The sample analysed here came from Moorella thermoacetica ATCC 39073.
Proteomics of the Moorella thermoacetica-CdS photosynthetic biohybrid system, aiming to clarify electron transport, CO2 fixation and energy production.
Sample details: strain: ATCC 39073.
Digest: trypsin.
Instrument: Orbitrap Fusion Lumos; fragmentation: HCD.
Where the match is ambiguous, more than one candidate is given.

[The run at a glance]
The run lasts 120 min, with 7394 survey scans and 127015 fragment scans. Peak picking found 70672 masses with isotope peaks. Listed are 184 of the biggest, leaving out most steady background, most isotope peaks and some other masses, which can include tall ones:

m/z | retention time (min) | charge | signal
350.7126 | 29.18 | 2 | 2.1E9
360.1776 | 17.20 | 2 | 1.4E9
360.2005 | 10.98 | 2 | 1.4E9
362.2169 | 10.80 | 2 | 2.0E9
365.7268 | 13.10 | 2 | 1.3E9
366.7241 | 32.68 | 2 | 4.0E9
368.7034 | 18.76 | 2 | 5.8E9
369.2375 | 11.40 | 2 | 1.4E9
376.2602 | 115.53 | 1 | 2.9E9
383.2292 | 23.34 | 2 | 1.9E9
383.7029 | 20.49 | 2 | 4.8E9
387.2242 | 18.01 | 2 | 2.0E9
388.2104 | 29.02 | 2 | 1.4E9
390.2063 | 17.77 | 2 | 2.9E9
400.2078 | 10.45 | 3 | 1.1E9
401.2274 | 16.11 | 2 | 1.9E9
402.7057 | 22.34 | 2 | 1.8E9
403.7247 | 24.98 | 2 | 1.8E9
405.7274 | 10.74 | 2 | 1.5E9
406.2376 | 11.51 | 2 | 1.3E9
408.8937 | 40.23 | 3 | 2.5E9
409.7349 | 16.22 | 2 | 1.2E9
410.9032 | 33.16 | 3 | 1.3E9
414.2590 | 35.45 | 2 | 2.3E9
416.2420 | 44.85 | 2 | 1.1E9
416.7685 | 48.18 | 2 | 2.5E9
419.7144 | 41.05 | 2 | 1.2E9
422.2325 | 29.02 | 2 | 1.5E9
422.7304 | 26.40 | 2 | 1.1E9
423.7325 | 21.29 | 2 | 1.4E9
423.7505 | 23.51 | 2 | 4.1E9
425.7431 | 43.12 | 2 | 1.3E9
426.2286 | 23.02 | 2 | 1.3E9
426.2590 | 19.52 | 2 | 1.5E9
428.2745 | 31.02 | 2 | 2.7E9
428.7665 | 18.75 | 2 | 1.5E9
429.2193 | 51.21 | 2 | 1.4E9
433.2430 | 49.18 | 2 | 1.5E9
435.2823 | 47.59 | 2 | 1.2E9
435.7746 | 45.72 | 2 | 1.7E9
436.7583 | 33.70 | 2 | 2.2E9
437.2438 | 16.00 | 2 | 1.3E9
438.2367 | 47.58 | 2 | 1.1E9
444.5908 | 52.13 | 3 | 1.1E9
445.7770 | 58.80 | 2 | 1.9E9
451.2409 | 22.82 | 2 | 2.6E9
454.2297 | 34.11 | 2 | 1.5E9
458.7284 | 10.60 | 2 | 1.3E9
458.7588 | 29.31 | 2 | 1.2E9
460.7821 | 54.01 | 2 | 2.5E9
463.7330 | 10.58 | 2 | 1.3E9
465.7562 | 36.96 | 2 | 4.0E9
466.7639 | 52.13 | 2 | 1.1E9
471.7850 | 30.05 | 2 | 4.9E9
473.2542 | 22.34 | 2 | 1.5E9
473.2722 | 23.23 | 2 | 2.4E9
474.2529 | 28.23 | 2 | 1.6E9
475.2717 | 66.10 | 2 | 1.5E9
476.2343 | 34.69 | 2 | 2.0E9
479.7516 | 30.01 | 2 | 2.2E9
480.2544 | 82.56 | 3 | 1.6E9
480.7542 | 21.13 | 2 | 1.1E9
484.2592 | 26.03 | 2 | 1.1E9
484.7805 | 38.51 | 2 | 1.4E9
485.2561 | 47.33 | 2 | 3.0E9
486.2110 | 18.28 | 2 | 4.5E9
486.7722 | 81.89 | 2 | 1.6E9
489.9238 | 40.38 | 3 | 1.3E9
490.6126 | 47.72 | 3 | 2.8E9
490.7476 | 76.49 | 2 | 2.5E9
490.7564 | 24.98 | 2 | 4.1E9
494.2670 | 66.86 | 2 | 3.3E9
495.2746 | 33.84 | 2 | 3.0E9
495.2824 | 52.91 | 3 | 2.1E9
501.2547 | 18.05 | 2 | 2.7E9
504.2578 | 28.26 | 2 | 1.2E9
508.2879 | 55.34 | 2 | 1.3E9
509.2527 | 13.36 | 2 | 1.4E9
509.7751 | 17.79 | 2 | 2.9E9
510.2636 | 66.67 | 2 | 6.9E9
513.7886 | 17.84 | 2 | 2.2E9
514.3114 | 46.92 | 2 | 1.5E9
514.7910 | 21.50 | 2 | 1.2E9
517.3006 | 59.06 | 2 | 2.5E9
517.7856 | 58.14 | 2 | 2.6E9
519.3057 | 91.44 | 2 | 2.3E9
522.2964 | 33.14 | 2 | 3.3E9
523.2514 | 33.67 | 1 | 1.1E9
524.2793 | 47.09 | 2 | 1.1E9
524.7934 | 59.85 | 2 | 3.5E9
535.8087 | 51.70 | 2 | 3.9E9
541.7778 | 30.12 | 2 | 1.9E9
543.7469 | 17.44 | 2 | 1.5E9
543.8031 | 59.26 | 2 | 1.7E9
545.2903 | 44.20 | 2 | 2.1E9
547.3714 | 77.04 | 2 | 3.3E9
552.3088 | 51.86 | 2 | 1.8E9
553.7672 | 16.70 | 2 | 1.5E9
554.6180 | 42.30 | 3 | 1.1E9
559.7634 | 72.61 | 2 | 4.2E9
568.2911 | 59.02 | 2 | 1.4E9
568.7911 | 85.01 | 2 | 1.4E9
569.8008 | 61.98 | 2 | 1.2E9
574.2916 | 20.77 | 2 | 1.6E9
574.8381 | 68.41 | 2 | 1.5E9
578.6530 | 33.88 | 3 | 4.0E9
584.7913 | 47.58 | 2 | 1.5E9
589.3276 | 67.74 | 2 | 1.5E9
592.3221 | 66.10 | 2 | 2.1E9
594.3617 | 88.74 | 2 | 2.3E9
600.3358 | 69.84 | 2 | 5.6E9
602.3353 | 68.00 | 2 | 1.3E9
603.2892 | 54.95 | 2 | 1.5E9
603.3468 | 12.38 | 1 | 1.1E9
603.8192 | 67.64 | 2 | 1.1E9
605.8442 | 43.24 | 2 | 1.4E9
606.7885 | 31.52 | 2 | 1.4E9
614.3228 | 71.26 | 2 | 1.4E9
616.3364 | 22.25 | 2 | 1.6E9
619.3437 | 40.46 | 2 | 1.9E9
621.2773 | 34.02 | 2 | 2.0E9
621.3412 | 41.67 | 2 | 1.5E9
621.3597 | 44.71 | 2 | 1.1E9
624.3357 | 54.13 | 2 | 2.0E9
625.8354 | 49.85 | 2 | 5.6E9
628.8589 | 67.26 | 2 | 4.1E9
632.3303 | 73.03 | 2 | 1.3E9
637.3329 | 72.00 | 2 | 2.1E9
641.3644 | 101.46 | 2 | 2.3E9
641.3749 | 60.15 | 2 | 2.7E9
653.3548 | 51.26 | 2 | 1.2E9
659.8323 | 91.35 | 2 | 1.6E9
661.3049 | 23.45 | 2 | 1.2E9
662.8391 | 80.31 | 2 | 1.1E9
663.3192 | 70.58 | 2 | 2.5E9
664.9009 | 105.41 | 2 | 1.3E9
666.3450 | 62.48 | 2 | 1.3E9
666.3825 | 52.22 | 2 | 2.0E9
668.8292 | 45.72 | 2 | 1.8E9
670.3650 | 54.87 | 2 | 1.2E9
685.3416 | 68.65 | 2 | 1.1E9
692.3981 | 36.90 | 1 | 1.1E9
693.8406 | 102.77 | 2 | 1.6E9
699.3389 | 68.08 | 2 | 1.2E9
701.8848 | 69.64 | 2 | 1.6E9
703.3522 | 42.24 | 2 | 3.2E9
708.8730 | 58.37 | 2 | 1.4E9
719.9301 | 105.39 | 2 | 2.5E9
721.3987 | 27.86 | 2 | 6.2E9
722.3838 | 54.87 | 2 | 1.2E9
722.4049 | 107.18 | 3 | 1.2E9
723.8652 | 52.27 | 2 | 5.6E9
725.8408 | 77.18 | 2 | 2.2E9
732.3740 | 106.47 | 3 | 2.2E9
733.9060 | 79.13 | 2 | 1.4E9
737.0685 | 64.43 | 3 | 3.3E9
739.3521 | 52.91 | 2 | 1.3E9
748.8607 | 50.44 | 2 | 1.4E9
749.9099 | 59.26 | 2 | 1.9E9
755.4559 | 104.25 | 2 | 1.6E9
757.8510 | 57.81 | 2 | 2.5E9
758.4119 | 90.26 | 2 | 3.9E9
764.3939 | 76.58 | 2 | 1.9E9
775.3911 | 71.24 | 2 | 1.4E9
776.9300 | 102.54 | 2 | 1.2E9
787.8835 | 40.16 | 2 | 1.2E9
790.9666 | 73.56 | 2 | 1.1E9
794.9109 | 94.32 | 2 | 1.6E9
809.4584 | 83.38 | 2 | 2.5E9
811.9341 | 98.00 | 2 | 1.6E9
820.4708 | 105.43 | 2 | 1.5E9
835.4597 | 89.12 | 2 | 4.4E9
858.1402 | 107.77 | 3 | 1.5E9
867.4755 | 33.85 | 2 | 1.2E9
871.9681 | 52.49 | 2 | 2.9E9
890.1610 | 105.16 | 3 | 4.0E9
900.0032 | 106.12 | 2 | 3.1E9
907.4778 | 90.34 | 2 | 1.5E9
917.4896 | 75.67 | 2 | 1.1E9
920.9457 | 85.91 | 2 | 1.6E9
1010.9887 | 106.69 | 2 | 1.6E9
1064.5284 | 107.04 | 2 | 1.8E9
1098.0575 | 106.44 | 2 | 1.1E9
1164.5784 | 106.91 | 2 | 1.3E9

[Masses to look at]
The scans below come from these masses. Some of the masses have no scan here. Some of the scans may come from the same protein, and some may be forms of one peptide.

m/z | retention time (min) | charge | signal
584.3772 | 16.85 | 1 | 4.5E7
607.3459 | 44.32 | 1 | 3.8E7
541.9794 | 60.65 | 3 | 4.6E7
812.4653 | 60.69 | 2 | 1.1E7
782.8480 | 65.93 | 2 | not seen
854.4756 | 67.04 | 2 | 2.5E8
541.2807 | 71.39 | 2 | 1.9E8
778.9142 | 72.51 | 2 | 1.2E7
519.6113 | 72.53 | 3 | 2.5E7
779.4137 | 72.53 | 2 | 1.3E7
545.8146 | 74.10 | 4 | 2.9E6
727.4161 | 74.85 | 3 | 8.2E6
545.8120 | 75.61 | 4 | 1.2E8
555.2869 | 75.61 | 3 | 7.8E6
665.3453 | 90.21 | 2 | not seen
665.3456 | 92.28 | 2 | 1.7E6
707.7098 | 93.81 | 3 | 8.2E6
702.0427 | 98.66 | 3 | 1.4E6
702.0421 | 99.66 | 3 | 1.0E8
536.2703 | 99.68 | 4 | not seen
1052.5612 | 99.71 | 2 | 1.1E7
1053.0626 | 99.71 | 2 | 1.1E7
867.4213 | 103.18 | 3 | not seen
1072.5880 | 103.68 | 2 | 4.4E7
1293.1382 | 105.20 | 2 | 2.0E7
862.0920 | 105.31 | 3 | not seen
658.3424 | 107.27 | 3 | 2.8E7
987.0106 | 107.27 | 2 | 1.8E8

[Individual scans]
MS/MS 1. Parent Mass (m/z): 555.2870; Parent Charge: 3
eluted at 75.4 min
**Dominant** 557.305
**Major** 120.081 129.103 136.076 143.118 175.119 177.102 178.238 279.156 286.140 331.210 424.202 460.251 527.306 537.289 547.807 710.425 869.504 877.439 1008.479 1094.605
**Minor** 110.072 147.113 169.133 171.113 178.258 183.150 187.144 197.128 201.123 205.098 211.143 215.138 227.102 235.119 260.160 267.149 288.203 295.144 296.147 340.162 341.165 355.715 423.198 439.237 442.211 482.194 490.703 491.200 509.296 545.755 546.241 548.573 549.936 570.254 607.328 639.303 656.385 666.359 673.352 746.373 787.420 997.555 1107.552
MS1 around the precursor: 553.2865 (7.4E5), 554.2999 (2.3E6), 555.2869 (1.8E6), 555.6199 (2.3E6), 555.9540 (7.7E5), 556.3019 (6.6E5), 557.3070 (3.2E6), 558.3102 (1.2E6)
Assignment: GFMPHPPIMVPEVGR, probability 99%
Protein: Extradiol ring-cleavage dioxygenase, class III enzyme, subunit B (Moth_2295, Q2RG57)
Annotated peaks: 110.072 immonium H, 120.081 immonium F, 169.133 int VP-28, 175.119 y1, 177.102 a2, 183.150 int PI-28, 197.128 int VP, 205.098 b2, 211.143 int PI, 227.102 int PE, 235.119 int PH, 279.156 y5^2+, 286.140 int EVG, 331.210 y3, 439.237 int PPIM, 460.251 y4, 547.807 y10^2+, 557.305 y5, 570.254 b5, 607.328 y11-18^2+, 656.385 y6, 673.352 int PHPPIM, 787.420 y7, 877.439 b8, 997.555 y9, 1008.479 b9, 1094.605 y10, 1107.552 b10

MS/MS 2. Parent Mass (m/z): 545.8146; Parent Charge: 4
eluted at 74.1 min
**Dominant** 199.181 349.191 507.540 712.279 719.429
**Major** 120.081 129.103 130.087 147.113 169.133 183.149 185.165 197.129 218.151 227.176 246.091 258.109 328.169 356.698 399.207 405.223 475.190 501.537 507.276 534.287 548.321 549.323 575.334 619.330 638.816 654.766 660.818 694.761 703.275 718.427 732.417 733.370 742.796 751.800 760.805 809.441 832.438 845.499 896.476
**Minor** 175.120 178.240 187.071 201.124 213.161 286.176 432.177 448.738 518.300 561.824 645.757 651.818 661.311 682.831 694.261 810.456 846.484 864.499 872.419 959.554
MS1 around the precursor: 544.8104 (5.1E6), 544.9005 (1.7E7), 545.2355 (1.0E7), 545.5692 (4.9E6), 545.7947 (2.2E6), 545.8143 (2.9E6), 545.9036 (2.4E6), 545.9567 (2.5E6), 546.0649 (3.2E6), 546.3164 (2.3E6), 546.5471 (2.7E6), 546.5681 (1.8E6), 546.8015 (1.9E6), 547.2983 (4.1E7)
Assignment: VAAHQPEVIIIISPHGPVFR, probability 90%
Protein: Extradiol ring-cleavage dioxygenase, class III enzyme, subunit B (Moth_2295, Q2RG57)
Annotated peaks: 120.081 immonium F, 175.120 y1, 356.698 y6^2+, 405.223 y7^2+, 448.738 y8^2+, 507.276 b5, 518.300 y4, 561.824 y10^2+, 575.334 y5, 733.370 b7, 809.441 y7, 832.438 b8, 896.476 y8

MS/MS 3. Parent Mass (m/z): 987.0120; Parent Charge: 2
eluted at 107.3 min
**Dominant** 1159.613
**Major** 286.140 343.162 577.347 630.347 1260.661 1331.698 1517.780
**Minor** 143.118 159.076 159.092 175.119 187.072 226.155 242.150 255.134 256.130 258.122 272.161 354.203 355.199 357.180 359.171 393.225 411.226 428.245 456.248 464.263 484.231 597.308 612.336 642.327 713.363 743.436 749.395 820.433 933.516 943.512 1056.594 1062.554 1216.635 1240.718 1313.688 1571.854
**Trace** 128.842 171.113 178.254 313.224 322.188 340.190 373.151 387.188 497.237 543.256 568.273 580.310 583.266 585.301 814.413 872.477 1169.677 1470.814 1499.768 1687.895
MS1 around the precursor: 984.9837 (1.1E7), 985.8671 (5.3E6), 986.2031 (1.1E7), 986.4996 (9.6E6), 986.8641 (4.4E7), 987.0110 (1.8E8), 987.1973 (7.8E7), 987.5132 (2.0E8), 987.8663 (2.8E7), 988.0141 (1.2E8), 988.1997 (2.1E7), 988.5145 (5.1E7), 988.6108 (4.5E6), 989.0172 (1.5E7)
Assignment: DAVGIWATPELAGDLAAFR, probability 99%
Protein: Extradiol ring-cleavage dioxygenase, class III enzyme, subunit B (Moth_2295, Q2RG57)
Annotated peaks: 143.118 int AV-28, 159.076 a2, 159.092 immonium W, 171.113 int AV, 175.119 y1, 187.072 b2, 242.150 int LAG, 286.140 b3, 322.188 y2, 340.190 int PEL, 343.162 b4, 357.180 int LAGD, 359.171 int WAT, 393.225 y3, 411.226 int PELA, 456.248 b5, 464.263 y4, 577.347 y5, 580.310 y11^2+, 642.327 b6, 713.363 b7, 749.395 y7, 814.413 b8, 820.433 y8, 933.516 y9, 1062.554 y10, 1159.613 y11, 1260.661 y12, 1313.688 y13-18, 1331.698 y13, 1499.768 y14-18, 1517.780 y14, 1687.895 y16

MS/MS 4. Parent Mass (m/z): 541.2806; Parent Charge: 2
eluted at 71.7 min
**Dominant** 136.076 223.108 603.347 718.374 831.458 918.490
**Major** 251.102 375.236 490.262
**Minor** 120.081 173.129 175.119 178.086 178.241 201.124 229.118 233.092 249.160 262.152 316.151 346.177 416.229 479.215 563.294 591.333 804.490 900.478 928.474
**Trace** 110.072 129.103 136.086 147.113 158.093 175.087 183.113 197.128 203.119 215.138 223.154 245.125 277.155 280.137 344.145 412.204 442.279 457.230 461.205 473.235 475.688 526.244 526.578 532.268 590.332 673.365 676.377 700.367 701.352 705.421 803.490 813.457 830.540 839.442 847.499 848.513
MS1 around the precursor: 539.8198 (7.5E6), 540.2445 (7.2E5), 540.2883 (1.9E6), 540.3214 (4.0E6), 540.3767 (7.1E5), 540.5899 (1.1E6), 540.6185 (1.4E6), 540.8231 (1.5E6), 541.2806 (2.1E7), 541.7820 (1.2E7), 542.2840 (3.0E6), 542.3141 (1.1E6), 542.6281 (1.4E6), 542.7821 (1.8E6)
Assignment: YSLDLDLSR, probability 99%
Protein: Extradiol ring-cleavage dioxygenase, class III enzyme, subunit B (Moth_2295, Q2RG57)
Annotated peaks: 136.076 immonium Y, 158.093 y1-17, 173.129 int SL-28, 175.119 y1, 183.113 int SL-18, 201.124 int SL, 223.108 a2, 229.118 int LD, 233.092 b2-18, 245.125 y2-17, 251.102 b2, 262.152 y2, 316.151 int SLD, 344.145 int DLD, 346.177 b3-18, 375.236 y3, 416.229 y7^2+, 457.230 int LDLD, 461.205 b4-18, 473.235 y4-17, 479.215 b4, 490.262 y4, 603.347 y5, 700.367 y6-18, 701.352 y6-17, 718.374 y6, 831.458 y7, 900.478 y8-18, 918.490 y8

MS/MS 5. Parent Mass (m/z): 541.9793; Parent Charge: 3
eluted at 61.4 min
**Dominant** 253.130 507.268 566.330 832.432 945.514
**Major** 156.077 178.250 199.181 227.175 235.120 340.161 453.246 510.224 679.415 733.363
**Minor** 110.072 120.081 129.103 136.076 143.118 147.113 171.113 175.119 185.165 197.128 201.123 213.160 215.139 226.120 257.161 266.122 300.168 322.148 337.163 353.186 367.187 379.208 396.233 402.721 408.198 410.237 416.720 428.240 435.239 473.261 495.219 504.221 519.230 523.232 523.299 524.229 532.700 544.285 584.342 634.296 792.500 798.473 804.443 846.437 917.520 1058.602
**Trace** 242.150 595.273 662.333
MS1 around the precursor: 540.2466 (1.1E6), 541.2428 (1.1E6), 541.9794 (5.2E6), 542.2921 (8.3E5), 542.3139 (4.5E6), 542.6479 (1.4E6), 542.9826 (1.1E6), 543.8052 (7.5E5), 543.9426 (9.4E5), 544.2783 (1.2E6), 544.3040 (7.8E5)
Compared with scan 2, this peptide measures about 556.31 Da lighter. Recurring here: scan 2's b5, b7 and b8. Moved by the same mass: that scan's y7 to 253.130 (y2 here), y8 to 340.161 (y3 here).
Assignment: VAAHQPEVIIIISPH, probability 99%
Protein: Extradiol ring-cleavage dioxygenase, class III enzyme, subunit B (Moth_2295, Q2RG57)
Annotated peaks: 110.072 immonium H, 143.118 a2, 156.077 y1, 171.113 b2, 185.165 int VI-28, 199.181 int II-28, 201.123 int IS, 213.160 int VI, 226.120 int QP, 227.175 int II, 235.120 y2-18, 242.150 b3, 253.130 y2, 322.148 y3-18, 337.163 int AHQ, 340.161 y3, 367.187 b7^2+, 379.208 b4, 408.198 int AAHQ, 416.720 b8^2+, 435.239 y4-18, 453.246 y4, 473.261 b9^2+, 507.268 b5, 566.330 y5, 679.415 y6, 733.363 b7, 792.500 y7, 804.443 a8, 832.432 b8, 917.520 a9, 945.514 b9, 1058.602 b10

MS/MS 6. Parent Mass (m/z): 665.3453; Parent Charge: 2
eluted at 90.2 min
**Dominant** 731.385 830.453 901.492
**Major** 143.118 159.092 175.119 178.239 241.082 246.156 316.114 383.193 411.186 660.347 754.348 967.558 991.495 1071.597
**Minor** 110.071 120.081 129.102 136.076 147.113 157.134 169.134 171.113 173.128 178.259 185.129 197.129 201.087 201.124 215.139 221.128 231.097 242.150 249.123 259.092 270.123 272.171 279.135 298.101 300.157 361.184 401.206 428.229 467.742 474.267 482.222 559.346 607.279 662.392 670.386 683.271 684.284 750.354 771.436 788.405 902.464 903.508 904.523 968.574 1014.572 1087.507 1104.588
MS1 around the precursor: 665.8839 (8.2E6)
Assignment: EEGIAVAWLDAR, probability 99%
Protein: Extradiol ring-cleavage dioxygenase, class III enzyme, subunit B (Moth_2295, Q2RG57)
Annotated peaks: 143.118 int GI-28, 157.134 int IA-28, 159.092 immonium W, 171.113 int GI, 175.119 y1, 185.129 int IA, 231.097 a2, 241.082 b2-18, 242.150 int GIA, 246.156 y2, 259.092 b2, 298.101 b3-18, 300.157 int EGI, 316.114 b3, 361.184 y3, 411.186 b4-18, 428.229 int AVAW, 474.267 y4, 482.222 b5-18, 660.347 y5, 731.385 y6, 830.453 y7, 901.492 y8, 1014.572 y9, 1071.597 y10

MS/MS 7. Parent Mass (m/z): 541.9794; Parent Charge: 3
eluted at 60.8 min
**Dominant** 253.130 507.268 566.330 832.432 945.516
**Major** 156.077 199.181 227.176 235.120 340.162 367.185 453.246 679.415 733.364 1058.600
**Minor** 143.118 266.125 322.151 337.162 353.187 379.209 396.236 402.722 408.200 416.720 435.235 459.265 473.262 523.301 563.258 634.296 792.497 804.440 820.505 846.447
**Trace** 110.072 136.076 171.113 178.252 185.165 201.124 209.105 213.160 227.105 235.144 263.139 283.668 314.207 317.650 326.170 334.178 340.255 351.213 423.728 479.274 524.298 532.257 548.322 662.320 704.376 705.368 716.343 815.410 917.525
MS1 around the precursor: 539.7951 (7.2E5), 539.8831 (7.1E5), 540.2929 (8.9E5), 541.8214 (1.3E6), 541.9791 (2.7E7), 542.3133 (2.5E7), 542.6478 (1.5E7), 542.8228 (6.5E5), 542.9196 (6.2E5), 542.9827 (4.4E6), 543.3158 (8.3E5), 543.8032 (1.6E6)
The same precursor as scan 5. Recurring here: scan 5's b10, y1, y2, y3, y4, y5, y6 and y7.
Assignment: VAAHQPEVIIIISPH, probability 99%
Protein: Extradiol ring-cleavage dioxygenase, class III enzyme, subunit B (Moth_2295, Q2RG57)
Annotated peaks: 110.072 immonium H, 143.118 a2, 156.077 y1, 171.113 b2, 185.165 int VI-28, 199.181 int II-28, 201.124 int IS, 209.105 int AH, 213.160 int VI, 227.105 int PE, 227.176 int II, 235.120 y2-18, 253.130 y2, 266.125 int HQ, 283.668 y5^2+, 314.207 int IIS, 322.151 y3-18, 326.170 int PEV, 337.162 int AHQ, 340.162 y3, 351.213 a4, 367.185 b7^2+, 379.209 b4, 408.200 int AAHQ, 416.720 b8^2+, 435.235 y4-18, 453.246 y4, 473.262 b9^2+, 479.274 a5, 507.268 b5, 548.322 y5-18, 566.330 y5, 679.415 y6, 705.368 a7, 716.343 b7-17, 733.364 b7, 792.497 y7, 804.440 a8, 815.410 b8-17, 832.432 b8, 917.525 a9, 945.516 b9, 1058.600 b10

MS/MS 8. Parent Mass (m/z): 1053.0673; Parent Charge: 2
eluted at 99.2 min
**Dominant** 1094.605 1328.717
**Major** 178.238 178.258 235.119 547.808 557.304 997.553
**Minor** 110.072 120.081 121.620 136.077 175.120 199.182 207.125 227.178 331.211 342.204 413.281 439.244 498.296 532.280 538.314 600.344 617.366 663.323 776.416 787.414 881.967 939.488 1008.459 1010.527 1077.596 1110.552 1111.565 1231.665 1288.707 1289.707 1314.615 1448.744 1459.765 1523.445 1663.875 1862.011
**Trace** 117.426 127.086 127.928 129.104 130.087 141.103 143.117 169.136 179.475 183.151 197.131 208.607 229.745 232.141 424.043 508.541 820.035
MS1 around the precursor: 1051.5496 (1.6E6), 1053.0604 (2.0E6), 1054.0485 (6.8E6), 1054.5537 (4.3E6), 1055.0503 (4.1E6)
Assignment: LLDVGFMPHPPIMVPEVGR at M+1, probability 90%
Protein: Extradiol ring-cleavage dioxygenase, class III enzyme, subunit B (Moth_2295, Q2RG57)
Annotated peaks: 110.072 immonium H, 120.081 immonium F, 169.136 int VP-28, 175.120 y1, 197.131 int VP, 199.182 a2, 207.125 int PH-28, 227.178 b2, 232.141 y2, 235.119 int PH, 331.211 y3, 342.204 b3, 498.296 b5, 547.808 y10^2+, 557.304 y5, 776.416 b7, 787.414 y7, 881.967 y16^2+, 939.488 y17^2+, 997.553 y9, 1010.527 b9, 1077.596 y10-17, 1094.605 y10, 1231.665 y11, 1328.717 y12, 1448.744 b13, 1459.765 y13, 1663.875 y15

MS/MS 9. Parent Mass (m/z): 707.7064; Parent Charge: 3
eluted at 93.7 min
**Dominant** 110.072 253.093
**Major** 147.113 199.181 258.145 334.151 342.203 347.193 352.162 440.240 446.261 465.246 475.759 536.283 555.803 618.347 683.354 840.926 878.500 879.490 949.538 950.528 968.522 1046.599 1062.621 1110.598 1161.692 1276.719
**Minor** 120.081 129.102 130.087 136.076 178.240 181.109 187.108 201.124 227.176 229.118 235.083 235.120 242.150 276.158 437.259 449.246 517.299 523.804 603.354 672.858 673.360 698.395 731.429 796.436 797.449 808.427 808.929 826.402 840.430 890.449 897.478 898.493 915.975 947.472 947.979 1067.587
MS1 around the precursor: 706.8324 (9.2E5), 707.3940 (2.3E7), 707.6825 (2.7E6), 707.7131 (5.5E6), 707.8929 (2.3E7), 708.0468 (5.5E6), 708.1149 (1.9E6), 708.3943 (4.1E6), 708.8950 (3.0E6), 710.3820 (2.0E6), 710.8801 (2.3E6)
Assignment: LLDVGFMPHPPIM(+15.99)VPEVGR at M+1, probability 50%
Protein: Extradiol ring-cleavage dioxygenase, class III enzyme, subunit B (Moth_2295, Q2RG57), if the peptide is right
Annotated peaks: 110.072 immonium H, 120.081 immonium F, 199.181 a2, 227.176 b2, 342.203 b3, 523.804 y10-64^2+, 555.803 y10^2+, 672.858 y12^2+, 673.360 y12^2+ isotope, 808.427 y15-64^2+, 808.929 y15-64^2+ isotope, 840.430 y15^2+, 840.926 y15^2+ isotope, 947.472 y17^2+, 947.979 y17^2+ isotope, 1046.599 y10-64, 1110.598 y10

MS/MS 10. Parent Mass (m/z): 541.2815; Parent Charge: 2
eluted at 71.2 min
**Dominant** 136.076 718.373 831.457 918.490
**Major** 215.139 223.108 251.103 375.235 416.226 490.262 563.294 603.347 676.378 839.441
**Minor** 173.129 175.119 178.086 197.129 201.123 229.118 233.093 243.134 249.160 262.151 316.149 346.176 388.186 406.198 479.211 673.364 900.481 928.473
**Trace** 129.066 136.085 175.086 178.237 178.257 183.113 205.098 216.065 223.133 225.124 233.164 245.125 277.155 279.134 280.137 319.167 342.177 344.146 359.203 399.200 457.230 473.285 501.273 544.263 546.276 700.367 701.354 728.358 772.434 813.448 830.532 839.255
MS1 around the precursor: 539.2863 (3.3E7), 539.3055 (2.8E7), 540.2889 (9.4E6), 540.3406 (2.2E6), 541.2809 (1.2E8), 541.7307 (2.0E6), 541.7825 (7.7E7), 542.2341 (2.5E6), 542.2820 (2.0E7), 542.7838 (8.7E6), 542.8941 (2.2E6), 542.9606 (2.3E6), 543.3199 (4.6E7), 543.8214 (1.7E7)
The same precursor as scan 4. Recurring here: scan 4's y1, y2, y3, y4, y5, y6, y7 and y8.
Assignment: YSLDLDLSR, probability 99%
Protein: Extradiol ring-cleavage dioxygenase, class III enzyme, subunit B (Moth_2295, Q2RG57)
Annotated peaks: 136.076 immonium Y, 173.129 int SL-28, 175.119 y1, 183.113 int SL-18, 201.123 int SL, 223.108 a2, 229.118 int LD, 233.093 b2-18, 245.125 y2-17, 251.103 b2, 262.151 y2, 316.149 int SLD, 344.146 int DLD, 346.176 b3-18, 375.235 y3, 457.230 int LDLD, 479.211 b4, 490.262 y4, 603.347 y5, 700.367 y6-18, 701.354 y6-17, 718.373 y6, 813.448 y7-18, 831.457 y7, 900.481 y8-18, 918.490 y8
Probable second peptide in the scan: EIYLFGPSR, charge 2, m/z 541.29; its peaks: 243.134 b2, 359.203 y3, 406.198 b3, 416.226 y4, 563.294 y5, 676.378 y6, 839.441 y7

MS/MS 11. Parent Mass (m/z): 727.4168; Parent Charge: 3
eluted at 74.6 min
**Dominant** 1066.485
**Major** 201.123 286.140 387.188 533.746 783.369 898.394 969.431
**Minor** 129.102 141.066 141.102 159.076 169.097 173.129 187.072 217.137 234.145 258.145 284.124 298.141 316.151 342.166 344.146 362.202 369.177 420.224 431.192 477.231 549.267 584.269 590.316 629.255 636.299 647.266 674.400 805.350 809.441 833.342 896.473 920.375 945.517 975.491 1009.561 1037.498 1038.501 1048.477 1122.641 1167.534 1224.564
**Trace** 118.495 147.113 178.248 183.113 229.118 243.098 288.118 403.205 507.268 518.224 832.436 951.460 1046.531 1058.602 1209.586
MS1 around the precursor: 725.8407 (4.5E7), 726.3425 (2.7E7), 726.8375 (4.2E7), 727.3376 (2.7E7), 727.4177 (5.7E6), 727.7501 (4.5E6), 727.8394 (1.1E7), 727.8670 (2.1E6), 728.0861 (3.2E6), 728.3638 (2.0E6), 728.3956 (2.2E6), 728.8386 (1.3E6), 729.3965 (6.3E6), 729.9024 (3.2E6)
Same neutral mass as scan 2, at another charge. Shared peaks include scan 2's b5, b8, y7 and y8.
Assignment: VAAHQPEVIIIISPHGPVFR, probability 90%
Protein: Extradiol ring-cleavage dioxygenase, class III enzyme, subunit B (Moth_2295, Q2RG57)
Annotated peaks: 507.268 b5, 809.441 y7, 832.436 b8, 896.473 y8, 945.517 b9, 1009.561 y9, 1058.602 b10, 1122.641 y10
Probable second peptide in the scan: DLDASDMLIDGASK, charge 2, m/z 725.84; its peaks: 147.113 y1, 229.118 b2, 234.145 y2, 344.146 b3, 362.202 y4, 477.231 y5, 590.316 y6

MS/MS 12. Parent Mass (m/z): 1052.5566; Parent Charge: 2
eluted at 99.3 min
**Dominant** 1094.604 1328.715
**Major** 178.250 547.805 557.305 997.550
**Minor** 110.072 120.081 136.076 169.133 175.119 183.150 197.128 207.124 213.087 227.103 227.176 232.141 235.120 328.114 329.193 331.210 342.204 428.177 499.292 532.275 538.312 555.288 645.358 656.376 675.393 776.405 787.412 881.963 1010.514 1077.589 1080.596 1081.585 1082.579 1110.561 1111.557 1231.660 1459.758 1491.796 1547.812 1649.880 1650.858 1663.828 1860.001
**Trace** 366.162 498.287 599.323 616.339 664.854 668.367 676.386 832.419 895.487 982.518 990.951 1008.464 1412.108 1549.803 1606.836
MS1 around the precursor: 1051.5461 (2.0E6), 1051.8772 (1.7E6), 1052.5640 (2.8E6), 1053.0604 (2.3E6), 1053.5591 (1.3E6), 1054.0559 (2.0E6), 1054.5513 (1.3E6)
Compared with scan 1, this peptide measures about 440.26 Da heavier. The peaks in common include scan 1's y1, y3, y5, y6, y7, y9, y10 and y10^2+. Shifted by that mass: scan 1's b2 to 645.358 (b6 here), b5 to 1010.514 (b9 here), b10 to 1547.812 (b14 here).
Assignment: LLDVGFMPHPPIMVPEVGR, probability 99%
Protein: Extradiol ring-cleavage dioxygenase, class III enzyme, subunit B (Moth_2295, Q2RG57)
Annotated peaks: 110.072 immonium H, 120.081 immonium F, 169.133 int VP-28, 175.119 y1, 197.128 int VP, 207.124 int PH-28, 227.103 int PE, 227.176 b2, 232.141 y2, 235.120 int PH, 331.210 y3, 342.204 b3, 366.162 int MPH, 498.287 b5, 547.805 y10^2+, 557.305 y5, 616.339 y11^2+, 645.358 b6, 656.376 y6, 664.854 y12^2+, 776.405 b7, 787.412 y7, 832.419 y15^2+, 881.963 y16^2+, 982.518 a9, 997.550 y9, 1010.514 b9, 1077.589 y10-17, 1094.604 y10, 1231.660 y11, 1328.715 y12, 1459.758 y13, 1547.812 b14, 1606.836 y14, 1663.828 y15

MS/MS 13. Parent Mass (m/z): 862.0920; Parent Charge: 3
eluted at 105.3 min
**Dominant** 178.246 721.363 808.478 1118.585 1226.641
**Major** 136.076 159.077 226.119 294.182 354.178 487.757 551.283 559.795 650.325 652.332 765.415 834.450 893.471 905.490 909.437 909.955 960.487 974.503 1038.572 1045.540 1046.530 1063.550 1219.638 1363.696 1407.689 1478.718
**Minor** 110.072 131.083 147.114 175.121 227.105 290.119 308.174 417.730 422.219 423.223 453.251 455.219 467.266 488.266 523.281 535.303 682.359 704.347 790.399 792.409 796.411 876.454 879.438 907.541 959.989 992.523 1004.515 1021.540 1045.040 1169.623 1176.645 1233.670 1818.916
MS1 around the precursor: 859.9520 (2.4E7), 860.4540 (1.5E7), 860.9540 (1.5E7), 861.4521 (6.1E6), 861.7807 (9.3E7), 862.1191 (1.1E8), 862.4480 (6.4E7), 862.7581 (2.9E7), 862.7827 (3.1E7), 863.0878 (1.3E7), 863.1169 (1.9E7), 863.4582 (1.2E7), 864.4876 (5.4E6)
Assignment: ASSSYGLTPELDHGMMVPLYFLR, probability 99%
Protein: Extradiol ring-cleavage dioxygenase, class III enzyme, subunit B (Moth_2295, Q2RG57)
Annotated peaks: 110.072 immonium H, 131.083 a2, 136.076 immonium Y, 159.077 b2, 175.121 y1, 682.359 y11^2+, 796.411 y13^2+, 808.478 y6, 907.541 y7, 959.989 y16^2+, 960.487 y16^2+ isotope, 1021.540 y8-17, 1038.572 y8, 1045.040 y18^2+, 1169.623 y9, 1226.641 y10, 1363.696 y11, 1478.718 y12
Probable second peptide in the scan: GLHNLDAIASALGMTPQQLTQEFK, charge 3, m/z 861.78; its peaks: 147.114 y1, 294.182 y2, 308.174 b3, 422.219 b4, 423.223 y3, 535.303 b5, 551.283 y4, 650.325 b6, 652.332 y5, 721.363 b7, 765.415 y6, 834.450 b8, 893.471 y7, 905.490 b9, 992.523 b10, 1063.550 b11, 1118.585 y9, 1176.645 b12, 1219.638 y10, 1407.689 y12, 1818.916 b18

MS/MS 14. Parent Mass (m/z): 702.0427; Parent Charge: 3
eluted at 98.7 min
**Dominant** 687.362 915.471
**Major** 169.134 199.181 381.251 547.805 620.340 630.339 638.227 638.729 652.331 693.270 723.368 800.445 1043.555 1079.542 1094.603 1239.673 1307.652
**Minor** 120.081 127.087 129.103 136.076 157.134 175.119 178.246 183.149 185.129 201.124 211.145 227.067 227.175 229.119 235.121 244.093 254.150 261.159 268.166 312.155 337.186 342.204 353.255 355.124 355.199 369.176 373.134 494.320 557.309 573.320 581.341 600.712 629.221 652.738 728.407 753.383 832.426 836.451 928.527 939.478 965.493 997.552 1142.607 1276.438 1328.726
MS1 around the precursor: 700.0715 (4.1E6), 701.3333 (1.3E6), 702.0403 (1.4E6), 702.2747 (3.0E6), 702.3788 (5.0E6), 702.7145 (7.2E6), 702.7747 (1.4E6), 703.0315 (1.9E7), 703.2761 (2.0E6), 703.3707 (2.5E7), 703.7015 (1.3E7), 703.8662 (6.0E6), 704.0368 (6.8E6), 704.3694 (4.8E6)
Same neutral mass as scan 12, in a different charge state. Shared peaks include scan 12's b3, y1, y5, y9, y10, y10^2+, y12 and y15^2+.
Assignment: LLDVGFMPHPPIMVPEVGR, probability 90%
Protein: Extradiol ring-cleavage dioxygenase, class III enzyme, subunit B (Moth_2295, Q2RG57)
Annotated peaks: 120.081 immonium F, 175.119 y1, 199.181 a2, 227.175 b2, 342.204 b3, 547.805 y10^2+, 557.309 y5, 832.426 y15^2+, 939.478 y17^2+, 965.493 b18^2+, 997.552 y9, 1094.603 y10, 1328.726 y12

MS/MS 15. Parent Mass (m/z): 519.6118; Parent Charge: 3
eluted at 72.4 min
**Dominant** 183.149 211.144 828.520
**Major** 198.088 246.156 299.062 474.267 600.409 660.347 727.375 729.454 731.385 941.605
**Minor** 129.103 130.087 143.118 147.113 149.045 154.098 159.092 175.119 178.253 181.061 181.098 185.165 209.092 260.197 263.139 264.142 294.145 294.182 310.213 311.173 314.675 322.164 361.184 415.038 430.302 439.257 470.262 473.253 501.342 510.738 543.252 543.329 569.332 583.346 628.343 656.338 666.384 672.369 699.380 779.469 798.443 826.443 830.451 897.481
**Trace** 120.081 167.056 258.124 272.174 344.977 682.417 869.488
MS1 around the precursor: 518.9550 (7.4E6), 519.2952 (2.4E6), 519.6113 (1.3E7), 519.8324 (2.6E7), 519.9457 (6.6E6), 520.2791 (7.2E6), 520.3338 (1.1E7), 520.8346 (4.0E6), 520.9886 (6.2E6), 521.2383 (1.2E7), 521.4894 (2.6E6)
Compared with scan 6, this peptide measures about 227.14 Da heavier. The peaks in common include that scan's y1, y2, y3, y4, y5, y6 and y7. Shifted by that mass: scan 6's b3 to 543.252 (b5 here).
Assignment: AREEGIAVAWLDAR, probability 99%
Protein: Extradiol ring-cleavage dioxygenase, class III enzyme, subunit B (Moth_2295, Q2RG57)
Annotated peaks: 159.092 immonium W, 175.119 y1, 181.098 y3^2+, 246.156 y2, 322.164 y5-17^2+, 361.184 y3, 474.267 y4, 543.252 b5, 628.343 a6, 656.338 b6, 660.347 y5, 699.380 a7, 727.375 b7, 731.385 y6, 798.443 a8, 826.443 b8, 830.451 y7, 869.488 a9, 897.481 b9

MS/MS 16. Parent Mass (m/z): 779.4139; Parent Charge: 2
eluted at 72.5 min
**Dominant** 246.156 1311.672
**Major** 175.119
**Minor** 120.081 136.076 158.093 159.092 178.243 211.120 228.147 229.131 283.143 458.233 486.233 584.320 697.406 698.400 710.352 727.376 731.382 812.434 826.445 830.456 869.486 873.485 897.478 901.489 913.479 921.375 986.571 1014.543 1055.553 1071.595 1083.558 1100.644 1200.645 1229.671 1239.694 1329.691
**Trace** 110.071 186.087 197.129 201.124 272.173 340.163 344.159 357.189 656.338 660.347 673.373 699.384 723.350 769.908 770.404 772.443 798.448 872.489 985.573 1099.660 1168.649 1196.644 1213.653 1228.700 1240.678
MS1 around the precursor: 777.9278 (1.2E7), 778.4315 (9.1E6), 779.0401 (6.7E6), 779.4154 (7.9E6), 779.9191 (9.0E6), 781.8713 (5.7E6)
Assignment: AREEGIAVAWLDAR at M+1, probability 99%
Protein: Extradiol ring-cleavage dioxygenase, class III enzyme, subunit B (Moth_2295, Q2RG57)
Annotated peaks: 158.093 y1-17, 159.092 immonium W, 175.119 y1, 211.120 b2-17, 228.147 b2, 229.131 y2-17, 246.156 y2, 340.163 b3-17, 344.159 y3-17, 357.189 b3, 458.233 a4, 486.233 b4, 656.338 b6, 660.347 y5, 699.384 a7, 710.352 b7-17, 727.376 b7, 731.382 y6, 769.908 precursor-18^2+, 770.404 precursor-17^2+, 798.448 a8, 812.434 y7-18, 826.445 b8, 830.456 y7, 869.486 a9, 897.478 b9, 901.489 y8, 1071.595 y10, 1083.558 b10, 1168.649 a11, 1196.644 b11, 1200.645 y11, 1311.672 b12, 1329.691 y12

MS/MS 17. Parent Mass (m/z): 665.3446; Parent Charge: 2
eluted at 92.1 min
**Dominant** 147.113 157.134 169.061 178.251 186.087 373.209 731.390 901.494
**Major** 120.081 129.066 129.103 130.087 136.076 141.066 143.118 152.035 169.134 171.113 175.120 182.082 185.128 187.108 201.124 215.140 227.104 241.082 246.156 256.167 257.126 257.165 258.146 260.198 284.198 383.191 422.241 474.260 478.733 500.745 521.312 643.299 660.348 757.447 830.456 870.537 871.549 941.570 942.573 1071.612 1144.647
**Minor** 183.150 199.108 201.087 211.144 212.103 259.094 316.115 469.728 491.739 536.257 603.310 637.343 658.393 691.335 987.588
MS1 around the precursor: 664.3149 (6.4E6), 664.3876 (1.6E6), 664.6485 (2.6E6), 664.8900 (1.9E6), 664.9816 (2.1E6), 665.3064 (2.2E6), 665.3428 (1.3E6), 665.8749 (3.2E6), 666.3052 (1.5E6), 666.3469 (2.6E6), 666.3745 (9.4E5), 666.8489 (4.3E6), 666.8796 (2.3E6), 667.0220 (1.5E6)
Same precursor as scan 6, but 2 min later. Recurring here: scan 6's b2, b3, y1, y2, y5, y6, y7 and y8.
Assignment: EEGIAVAWLDAR, probability 99%
Protein: Extradiol ring-cleavage dioxygenase, class III enzyme, subunit B (Moth_2295, Q2RG57)
Annotated peaks: 175.120 y1, 241.082 b2-18, 246.156 y2, 259.094 b2, 284.198 int IAV, 316.115 b3, 660.348 y5, 731.390 y6, 830.456 y7, 901.494 y8
Probable second peptide in the scan: ALAMALGLLTPEK, charge 2, m/z 664.39; its peaks: 147.113 y1, 185.128 b2, 256.167 b3, 373.209 y3, 474.260 y4, 757.447 y7, 870.537 y8, 941.570 y9

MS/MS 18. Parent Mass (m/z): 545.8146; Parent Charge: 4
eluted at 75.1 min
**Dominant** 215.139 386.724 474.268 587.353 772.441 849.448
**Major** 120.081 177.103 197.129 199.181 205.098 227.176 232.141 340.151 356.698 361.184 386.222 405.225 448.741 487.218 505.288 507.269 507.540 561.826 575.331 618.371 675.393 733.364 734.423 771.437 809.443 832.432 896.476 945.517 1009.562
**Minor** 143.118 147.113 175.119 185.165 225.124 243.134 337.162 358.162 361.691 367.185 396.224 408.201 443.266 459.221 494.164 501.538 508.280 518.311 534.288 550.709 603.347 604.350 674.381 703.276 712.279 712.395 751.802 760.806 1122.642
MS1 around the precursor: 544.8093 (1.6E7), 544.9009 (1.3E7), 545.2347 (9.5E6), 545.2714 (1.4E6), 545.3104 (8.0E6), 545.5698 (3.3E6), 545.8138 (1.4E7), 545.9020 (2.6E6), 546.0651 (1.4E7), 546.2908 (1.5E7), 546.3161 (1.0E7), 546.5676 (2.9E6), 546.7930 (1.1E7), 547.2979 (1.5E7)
The same precursor as scan 2. Recurring here: scan 2's y4, y5, y6^2+, y7, y7^2+, y8, y8^2+ and y10^2+.
Assignment: VAAHQPEVIIIISPHGPVFR, probability 99%
Protein: Extradiol ring-cleavage dioxygenase, class III enzyme, subunit B (Moth_2295, Q2RG57)
Annotated peaks: 120.081 immonium F, 143.118 a2, 175.119 y1, 337.162 int AHQ, 356.698 y6^2+, 367.185 b7^2+, 405.225 y7^2+, 408.201 int AAHQ, 448.741 y8^2+, 505.288 y9^2+, 507.269 b5, 518.311 y4, 561.826 y10^2+, 575.331 y5, 618.371 y11^2+, 712.395 y6, 733.364 b7, 809.443 y7, 832.432 b8, 896.476 y8, 945.517 b9, 1009.562 y9, 1122.642 y10
Probable second peptide in the scan: EIDFIIEGR, charge 2, m/z 546.29; its peaks: 232.141 y2, 243.134 b2, 358.162 b3, 361.184 y3, 474.268 y4, 587.353 y5, 734.423 y6, 849.448 y7

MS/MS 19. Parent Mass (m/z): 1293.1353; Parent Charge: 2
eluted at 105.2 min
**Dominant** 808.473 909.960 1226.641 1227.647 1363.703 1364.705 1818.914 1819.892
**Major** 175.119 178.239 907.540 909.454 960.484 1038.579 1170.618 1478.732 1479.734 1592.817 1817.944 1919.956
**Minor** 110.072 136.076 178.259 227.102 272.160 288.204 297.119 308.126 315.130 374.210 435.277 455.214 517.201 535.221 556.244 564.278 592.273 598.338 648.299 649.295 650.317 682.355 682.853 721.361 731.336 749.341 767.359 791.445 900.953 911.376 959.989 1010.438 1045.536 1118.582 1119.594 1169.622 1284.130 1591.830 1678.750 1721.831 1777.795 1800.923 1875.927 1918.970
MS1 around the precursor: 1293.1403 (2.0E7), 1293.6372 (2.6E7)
Assignment: ASSSYGLTPELDHGMMVPLYFLR at M+1, probability 99%
Protein: Extradiol ring-cleavage dioxygenase, class III enzyme, subunit B (Moth_2295, Q2RG57)
Annotated peaks: 110.072 immonium H, 136.076 immonium Y, 175.119 y1, 272.160 int GLT, 288.204 y2, 308.126 int SYG, 315.130 b4-18, 374.210 int PLY, 435.277 y3, 455.214 int PELD, 535.221 b6-18, 592.273 int PELDH, 598.338 y4, 648.299 b7-18, 649.295 int PELDHG, 682.355 y11^2+, 682.853 y11^2+ isotope, 749.341 b8-18, 767.359 b8, 791.445 y6-17, 808.473 y6, 900.953 y15-17^2+, 907.540 y7, 909.454 y15^2+, 909.960 y15^2+ isotope, 959.989 y16^2+, 960.484 y16^2+ isotope, 1038.579 y8, 1169.622 y9, 1170.618 y9 isotope, 1226.641 y10, 1227.647 y10 isotope, 1284.130 precursor-17^2+, 1363.703 y11, 1364.705 y11 isotope, 1478.732 y12, 1479.734 y12 isotope, 1591.830 y13, 1918.970 y16

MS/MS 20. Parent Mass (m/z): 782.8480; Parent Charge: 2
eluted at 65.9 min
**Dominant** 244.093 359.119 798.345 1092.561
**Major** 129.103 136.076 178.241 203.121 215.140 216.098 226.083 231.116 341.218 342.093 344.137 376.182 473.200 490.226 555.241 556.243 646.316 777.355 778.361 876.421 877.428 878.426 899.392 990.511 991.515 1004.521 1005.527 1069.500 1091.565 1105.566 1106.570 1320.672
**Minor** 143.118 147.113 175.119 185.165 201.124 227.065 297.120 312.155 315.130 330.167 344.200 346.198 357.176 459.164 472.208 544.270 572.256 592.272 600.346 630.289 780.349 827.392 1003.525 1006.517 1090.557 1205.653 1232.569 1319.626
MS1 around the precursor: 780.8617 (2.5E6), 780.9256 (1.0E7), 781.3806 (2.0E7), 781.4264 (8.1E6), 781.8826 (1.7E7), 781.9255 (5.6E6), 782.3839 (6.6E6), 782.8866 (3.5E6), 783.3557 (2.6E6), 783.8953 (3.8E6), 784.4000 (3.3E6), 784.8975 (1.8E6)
Assignment: ASSSYGLTPELDHGM, probability 99%
Protein: Extradiol ring-cleavage dioxygenase, class III enzyme, subunit B (Moth_2295, Q2RG57)
Annotated peaks: 136.076 immonium Y, 315.130 b4-18, 344.137 y3, 459.164 y4, 572.256 y5, 780.349 y7-18, 798.345 y7, 899.392 y8, 1069.500 y10, 1232.569 y11

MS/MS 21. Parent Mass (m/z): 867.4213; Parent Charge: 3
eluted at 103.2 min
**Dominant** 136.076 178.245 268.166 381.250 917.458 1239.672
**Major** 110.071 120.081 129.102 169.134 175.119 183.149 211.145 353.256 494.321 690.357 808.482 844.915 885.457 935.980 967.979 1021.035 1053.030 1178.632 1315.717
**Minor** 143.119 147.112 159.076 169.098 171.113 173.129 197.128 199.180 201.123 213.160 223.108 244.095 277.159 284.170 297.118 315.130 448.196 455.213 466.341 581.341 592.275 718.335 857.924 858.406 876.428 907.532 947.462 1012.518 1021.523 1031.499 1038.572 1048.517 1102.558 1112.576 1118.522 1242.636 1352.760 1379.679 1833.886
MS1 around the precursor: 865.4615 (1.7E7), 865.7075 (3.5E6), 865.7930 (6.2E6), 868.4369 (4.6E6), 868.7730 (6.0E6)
Compared with scan 13, this peptide measures about 15.99 Da heavier. Recurring here: that scan's b2, y1, y6, y7 and y8. Moved by the same mass, divided by the ion's charge: scan 13's y10 to 1242.636, y11 to 1379.679, y11^2+ to 690.357, y16^2+ to 967.979, y18^2+ to 1053.030.
Assignment: ASSSYGLTPELDHGM(+15.99)MVPLYFLR, probability 85%
Protein: Extradiol ring-cleavage dioxygenase, class III enzyme, subunit B (Moth_2295, Q2RG57)
Annotated peaks: 110.071 immonium H, 120.081 immonium F, 136.076 immonium Y, 159.076 b2, 175.119 y1, 315.130 b4-18, 455.213 int PELD, 592.275 int PELDH, 690.357 y11^2+, 808.482 y6, 885.457 y15-64^2+, 907.532 y7, 917.458 y15^2+, 935.980 y16-64^2+, 967.979 y16^2+, 1021.035 y18-64^2+, 1038.572 y8, 1053.030 y18^2+, 1178.632 y10-64, 1242.636 y10, 1379.679 y11, 1833.886 y15

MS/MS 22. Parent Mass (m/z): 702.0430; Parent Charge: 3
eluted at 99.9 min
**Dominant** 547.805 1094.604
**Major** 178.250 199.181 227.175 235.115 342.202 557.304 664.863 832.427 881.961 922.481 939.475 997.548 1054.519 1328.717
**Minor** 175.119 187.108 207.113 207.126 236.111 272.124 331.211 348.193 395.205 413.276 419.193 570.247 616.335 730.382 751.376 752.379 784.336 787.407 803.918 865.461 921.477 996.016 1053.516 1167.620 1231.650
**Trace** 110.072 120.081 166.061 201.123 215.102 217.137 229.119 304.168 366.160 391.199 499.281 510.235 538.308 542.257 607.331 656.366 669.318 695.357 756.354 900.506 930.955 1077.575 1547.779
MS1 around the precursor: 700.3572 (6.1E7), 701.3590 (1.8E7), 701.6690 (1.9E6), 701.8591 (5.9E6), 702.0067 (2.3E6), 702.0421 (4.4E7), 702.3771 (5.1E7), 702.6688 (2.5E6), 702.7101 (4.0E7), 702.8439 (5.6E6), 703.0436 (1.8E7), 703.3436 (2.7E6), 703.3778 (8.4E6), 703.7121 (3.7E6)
Same precursor as scan 14. Shared peaks include that scan's y1, y5, y9, y10, y10^2+, y12, y15^2+ and y17^2+.
Assignment: LLDVGFMPHPPIMVPEVGR, probability 99%
Protein: Extradiol ring-cleavage dioxygenase, class III enzyme, subunit B (Moth_2295, Q2RG57)
Annotated peaks: 110.072 immonium H, 120.081 immonium F, 175.119 y1, 187.108 int DV-28, 199.181 a2, 201.123 int LD-28, 215.102 int DV, 227.175 b2, 229.119 int LD, 272.124 int DVG, 304.168 int VGF, 331.211 y3, 342.202 b3, 366.160 int MPH, 419.193 int DVGF, 499.281 y9^2+, 538.308 int PPIMV, 547.805 y10^2+, 557.304 y5, 607.331 y11-18^2+, 616.335 y11^2+, 664.863 y12^2+, 730.382 y13^2+, 787.407 y7, 803.918 y14^2+, 832.427 y15^2+, 881.961 y16^2+, 900.506 y8, 930.955 y17-17^2+, 939.475 y17^2+, 996.016 y18^2+, 997.548 y9, 1077.575 y10-17, 1094.604 y10, 1328.717 y12

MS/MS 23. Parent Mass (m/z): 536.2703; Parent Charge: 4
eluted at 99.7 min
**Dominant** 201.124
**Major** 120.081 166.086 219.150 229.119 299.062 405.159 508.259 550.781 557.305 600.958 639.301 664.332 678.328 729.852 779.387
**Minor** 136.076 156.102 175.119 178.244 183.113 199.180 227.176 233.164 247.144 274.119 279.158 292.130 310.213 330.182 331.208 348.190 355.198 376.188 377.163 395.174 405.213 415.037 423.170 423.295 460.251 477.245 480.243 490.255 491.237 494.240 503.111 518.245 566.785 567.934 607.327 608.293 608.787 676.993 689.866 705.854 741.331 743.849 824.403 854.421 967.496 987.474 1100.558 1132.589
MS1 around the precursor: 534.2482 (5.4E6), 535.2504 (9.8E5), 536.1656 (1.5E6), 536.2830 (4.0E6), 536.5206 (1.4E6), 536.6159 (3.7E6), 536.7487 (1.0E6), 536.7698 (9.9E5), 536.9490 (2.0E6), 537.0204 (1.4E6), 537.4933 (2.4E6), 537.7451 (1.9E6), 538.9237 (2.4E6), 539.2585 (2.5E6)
Assignment: no peptide assigned

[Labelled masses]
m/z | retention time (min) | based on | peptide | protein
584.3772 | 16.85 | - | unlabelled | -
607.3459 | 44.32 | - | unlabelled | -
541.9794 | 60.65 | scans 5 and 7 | VAAHQPEVIIIISPH | Extradiol ring-cleavage dioxygenase, class III enzyme, subunit B (Q2RG57)
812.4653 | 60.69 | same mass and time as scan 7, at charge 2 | VAAHQPEVIIIISPH | Extradiol ring-cleavage dioxygenase, class III enzyme, subunit B (Q2RG57)
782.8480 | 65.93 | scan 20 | ASSSYGLTPELDHGM | Extradiol ring-cleavage dioxygenase, class III enzyme, subunit B (Q2RG57)
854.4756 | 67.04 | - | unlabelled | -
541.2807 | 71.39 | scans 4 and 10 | YSLDLDLSR | Extradiol ring-cleavage dioxygenase, class III enzyme, subunit B (Q2RG57)
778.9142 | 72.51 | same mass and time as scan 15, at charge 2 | AREEGIAVAWLDAR | Extradiol ring-cleavage dioxygenase, class III enzyme, subunit B (Q2RG57)
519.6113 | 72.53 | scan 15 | AREEGIAVAWLDAR | Extradiol ring-cleavage dioxygenase, class III enzyme, subunit B (Q2RG57)
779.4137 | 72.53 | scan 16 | AREEGIAVAWLDAR at M+1 | Extradiol ring-cleavage dioxygenase, class III enzyme, subunit B (Q2RG57)
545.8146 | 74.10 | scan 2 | VAAHQPEVIIIISPHGPVFR | Extradiol ring-cleavage dioxygenase, class III enzyme, subunit B (Q2RG57)
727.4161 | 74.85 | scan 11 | VAAHQPEVIIIISPHGPVFR | Extradiol ring-cleavage dioxygenase, class III enzyme, subunit B (Q2RG57)
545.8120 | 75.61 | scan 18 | VAAHQPEVIIIISPHGPVFR | Extradiol ring-cleavage dioxygenase, class III enzyme, subunit B (Q2RG57)
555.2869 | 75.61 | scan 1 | GFMPHPPIMVPEVGR | Extradiol ring-cleavage dioxygenase, class III enzyme, subunit B (Q2RG57)
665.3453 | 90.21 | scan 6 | EEGIAVAWLDAR | Extradiol ring-cleavage dioxygenase, class III enzyme, subunit B (Q2RG57)
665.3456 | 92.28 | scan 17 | EEGIAVAWLDAR | Extradiol ring-cleavage dioxygenase, class III enzyme, subunit B (Q2RG57)
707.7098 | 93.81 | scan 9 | LLDVGFMPHPPIM(+15.99)VPEVGR at M+1 (only a guess) | Extradiol ring-cleavage dioxygenase, class III enzyme, subunit B (Q2RG57), if the peptide is right
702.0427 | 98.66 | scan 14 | LLDVGFMPHPPIMVPEVGR | Extradiol ring-cleavage dioxygenase, class III enzyme, subunit B (Q2RG57)
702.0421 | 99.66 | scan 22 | LLDVGFMPHPPIMVPEVGR | Extradiol ring-cleavage dioxygenase, class III enzyme, subunit B (Q2RG57)
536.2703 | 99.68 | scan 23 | unlabelled | -
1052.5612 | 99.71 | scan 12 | LLDVGFMPHPPIMVPEVGR | Extradiol ring-cleavage dioxygenase, class III enzyme, subunit B (Q2RG57)
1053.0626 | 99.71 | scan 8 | LLDVGFMPHPPIMVPEVGR at M+1 | Extradiol ring-cleavage dioxygenase, class III enzyme, subunit B (Q2RG57)
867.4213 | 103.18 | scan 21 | ASSSYGLTPELDHGM(+15.99)MVPLYFLR | Extradiol ring-cleavage dioxygenase, class III enzyme, subunit B (Q2RG57)
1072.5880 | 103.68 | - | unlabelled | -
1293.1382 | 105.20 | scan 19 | ASSSYGLTPELDHGMMVPLYFLR at M+1 | Extradiol ring-cleavage dioxygenase, class III enzyme, subunit B (Q2RG57)
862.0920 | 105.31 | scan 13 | ASSSYGLTPELDHGMMVPLYFLR | Extradiol ring-cleavage dioxygenase, class III enzyme, subunit B (Q2RG57)
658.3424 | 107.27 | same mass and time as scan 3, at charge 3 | DAVGIWATPELAGDLAAFR | Extradiol ring-cleavage dioxygenase, class III enzyme, subunit B (Q2RG57)
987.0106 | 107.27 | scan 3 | DAVGIWATPELAGDLAAFR | Extradiol ring-cleavage dioxygenase, class III enzyme, subunit B (Q2RG57)

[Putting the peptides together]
- Scans 1, 2, 3, 4, 5, 6, 7, 8, 10, 11, 12, 13, 14, 15, 16, 17, 18, 19, 20, 21 and 22: 10 peptides of Extradiol ring-cleavage dioxygenase, class III enzyme, subunit B (Moth_2295, Q2RG57). These scans cover residues 4-22, 42-80, 88-96 and 102-138 of its 459 residues. Scan 9 may belong here too.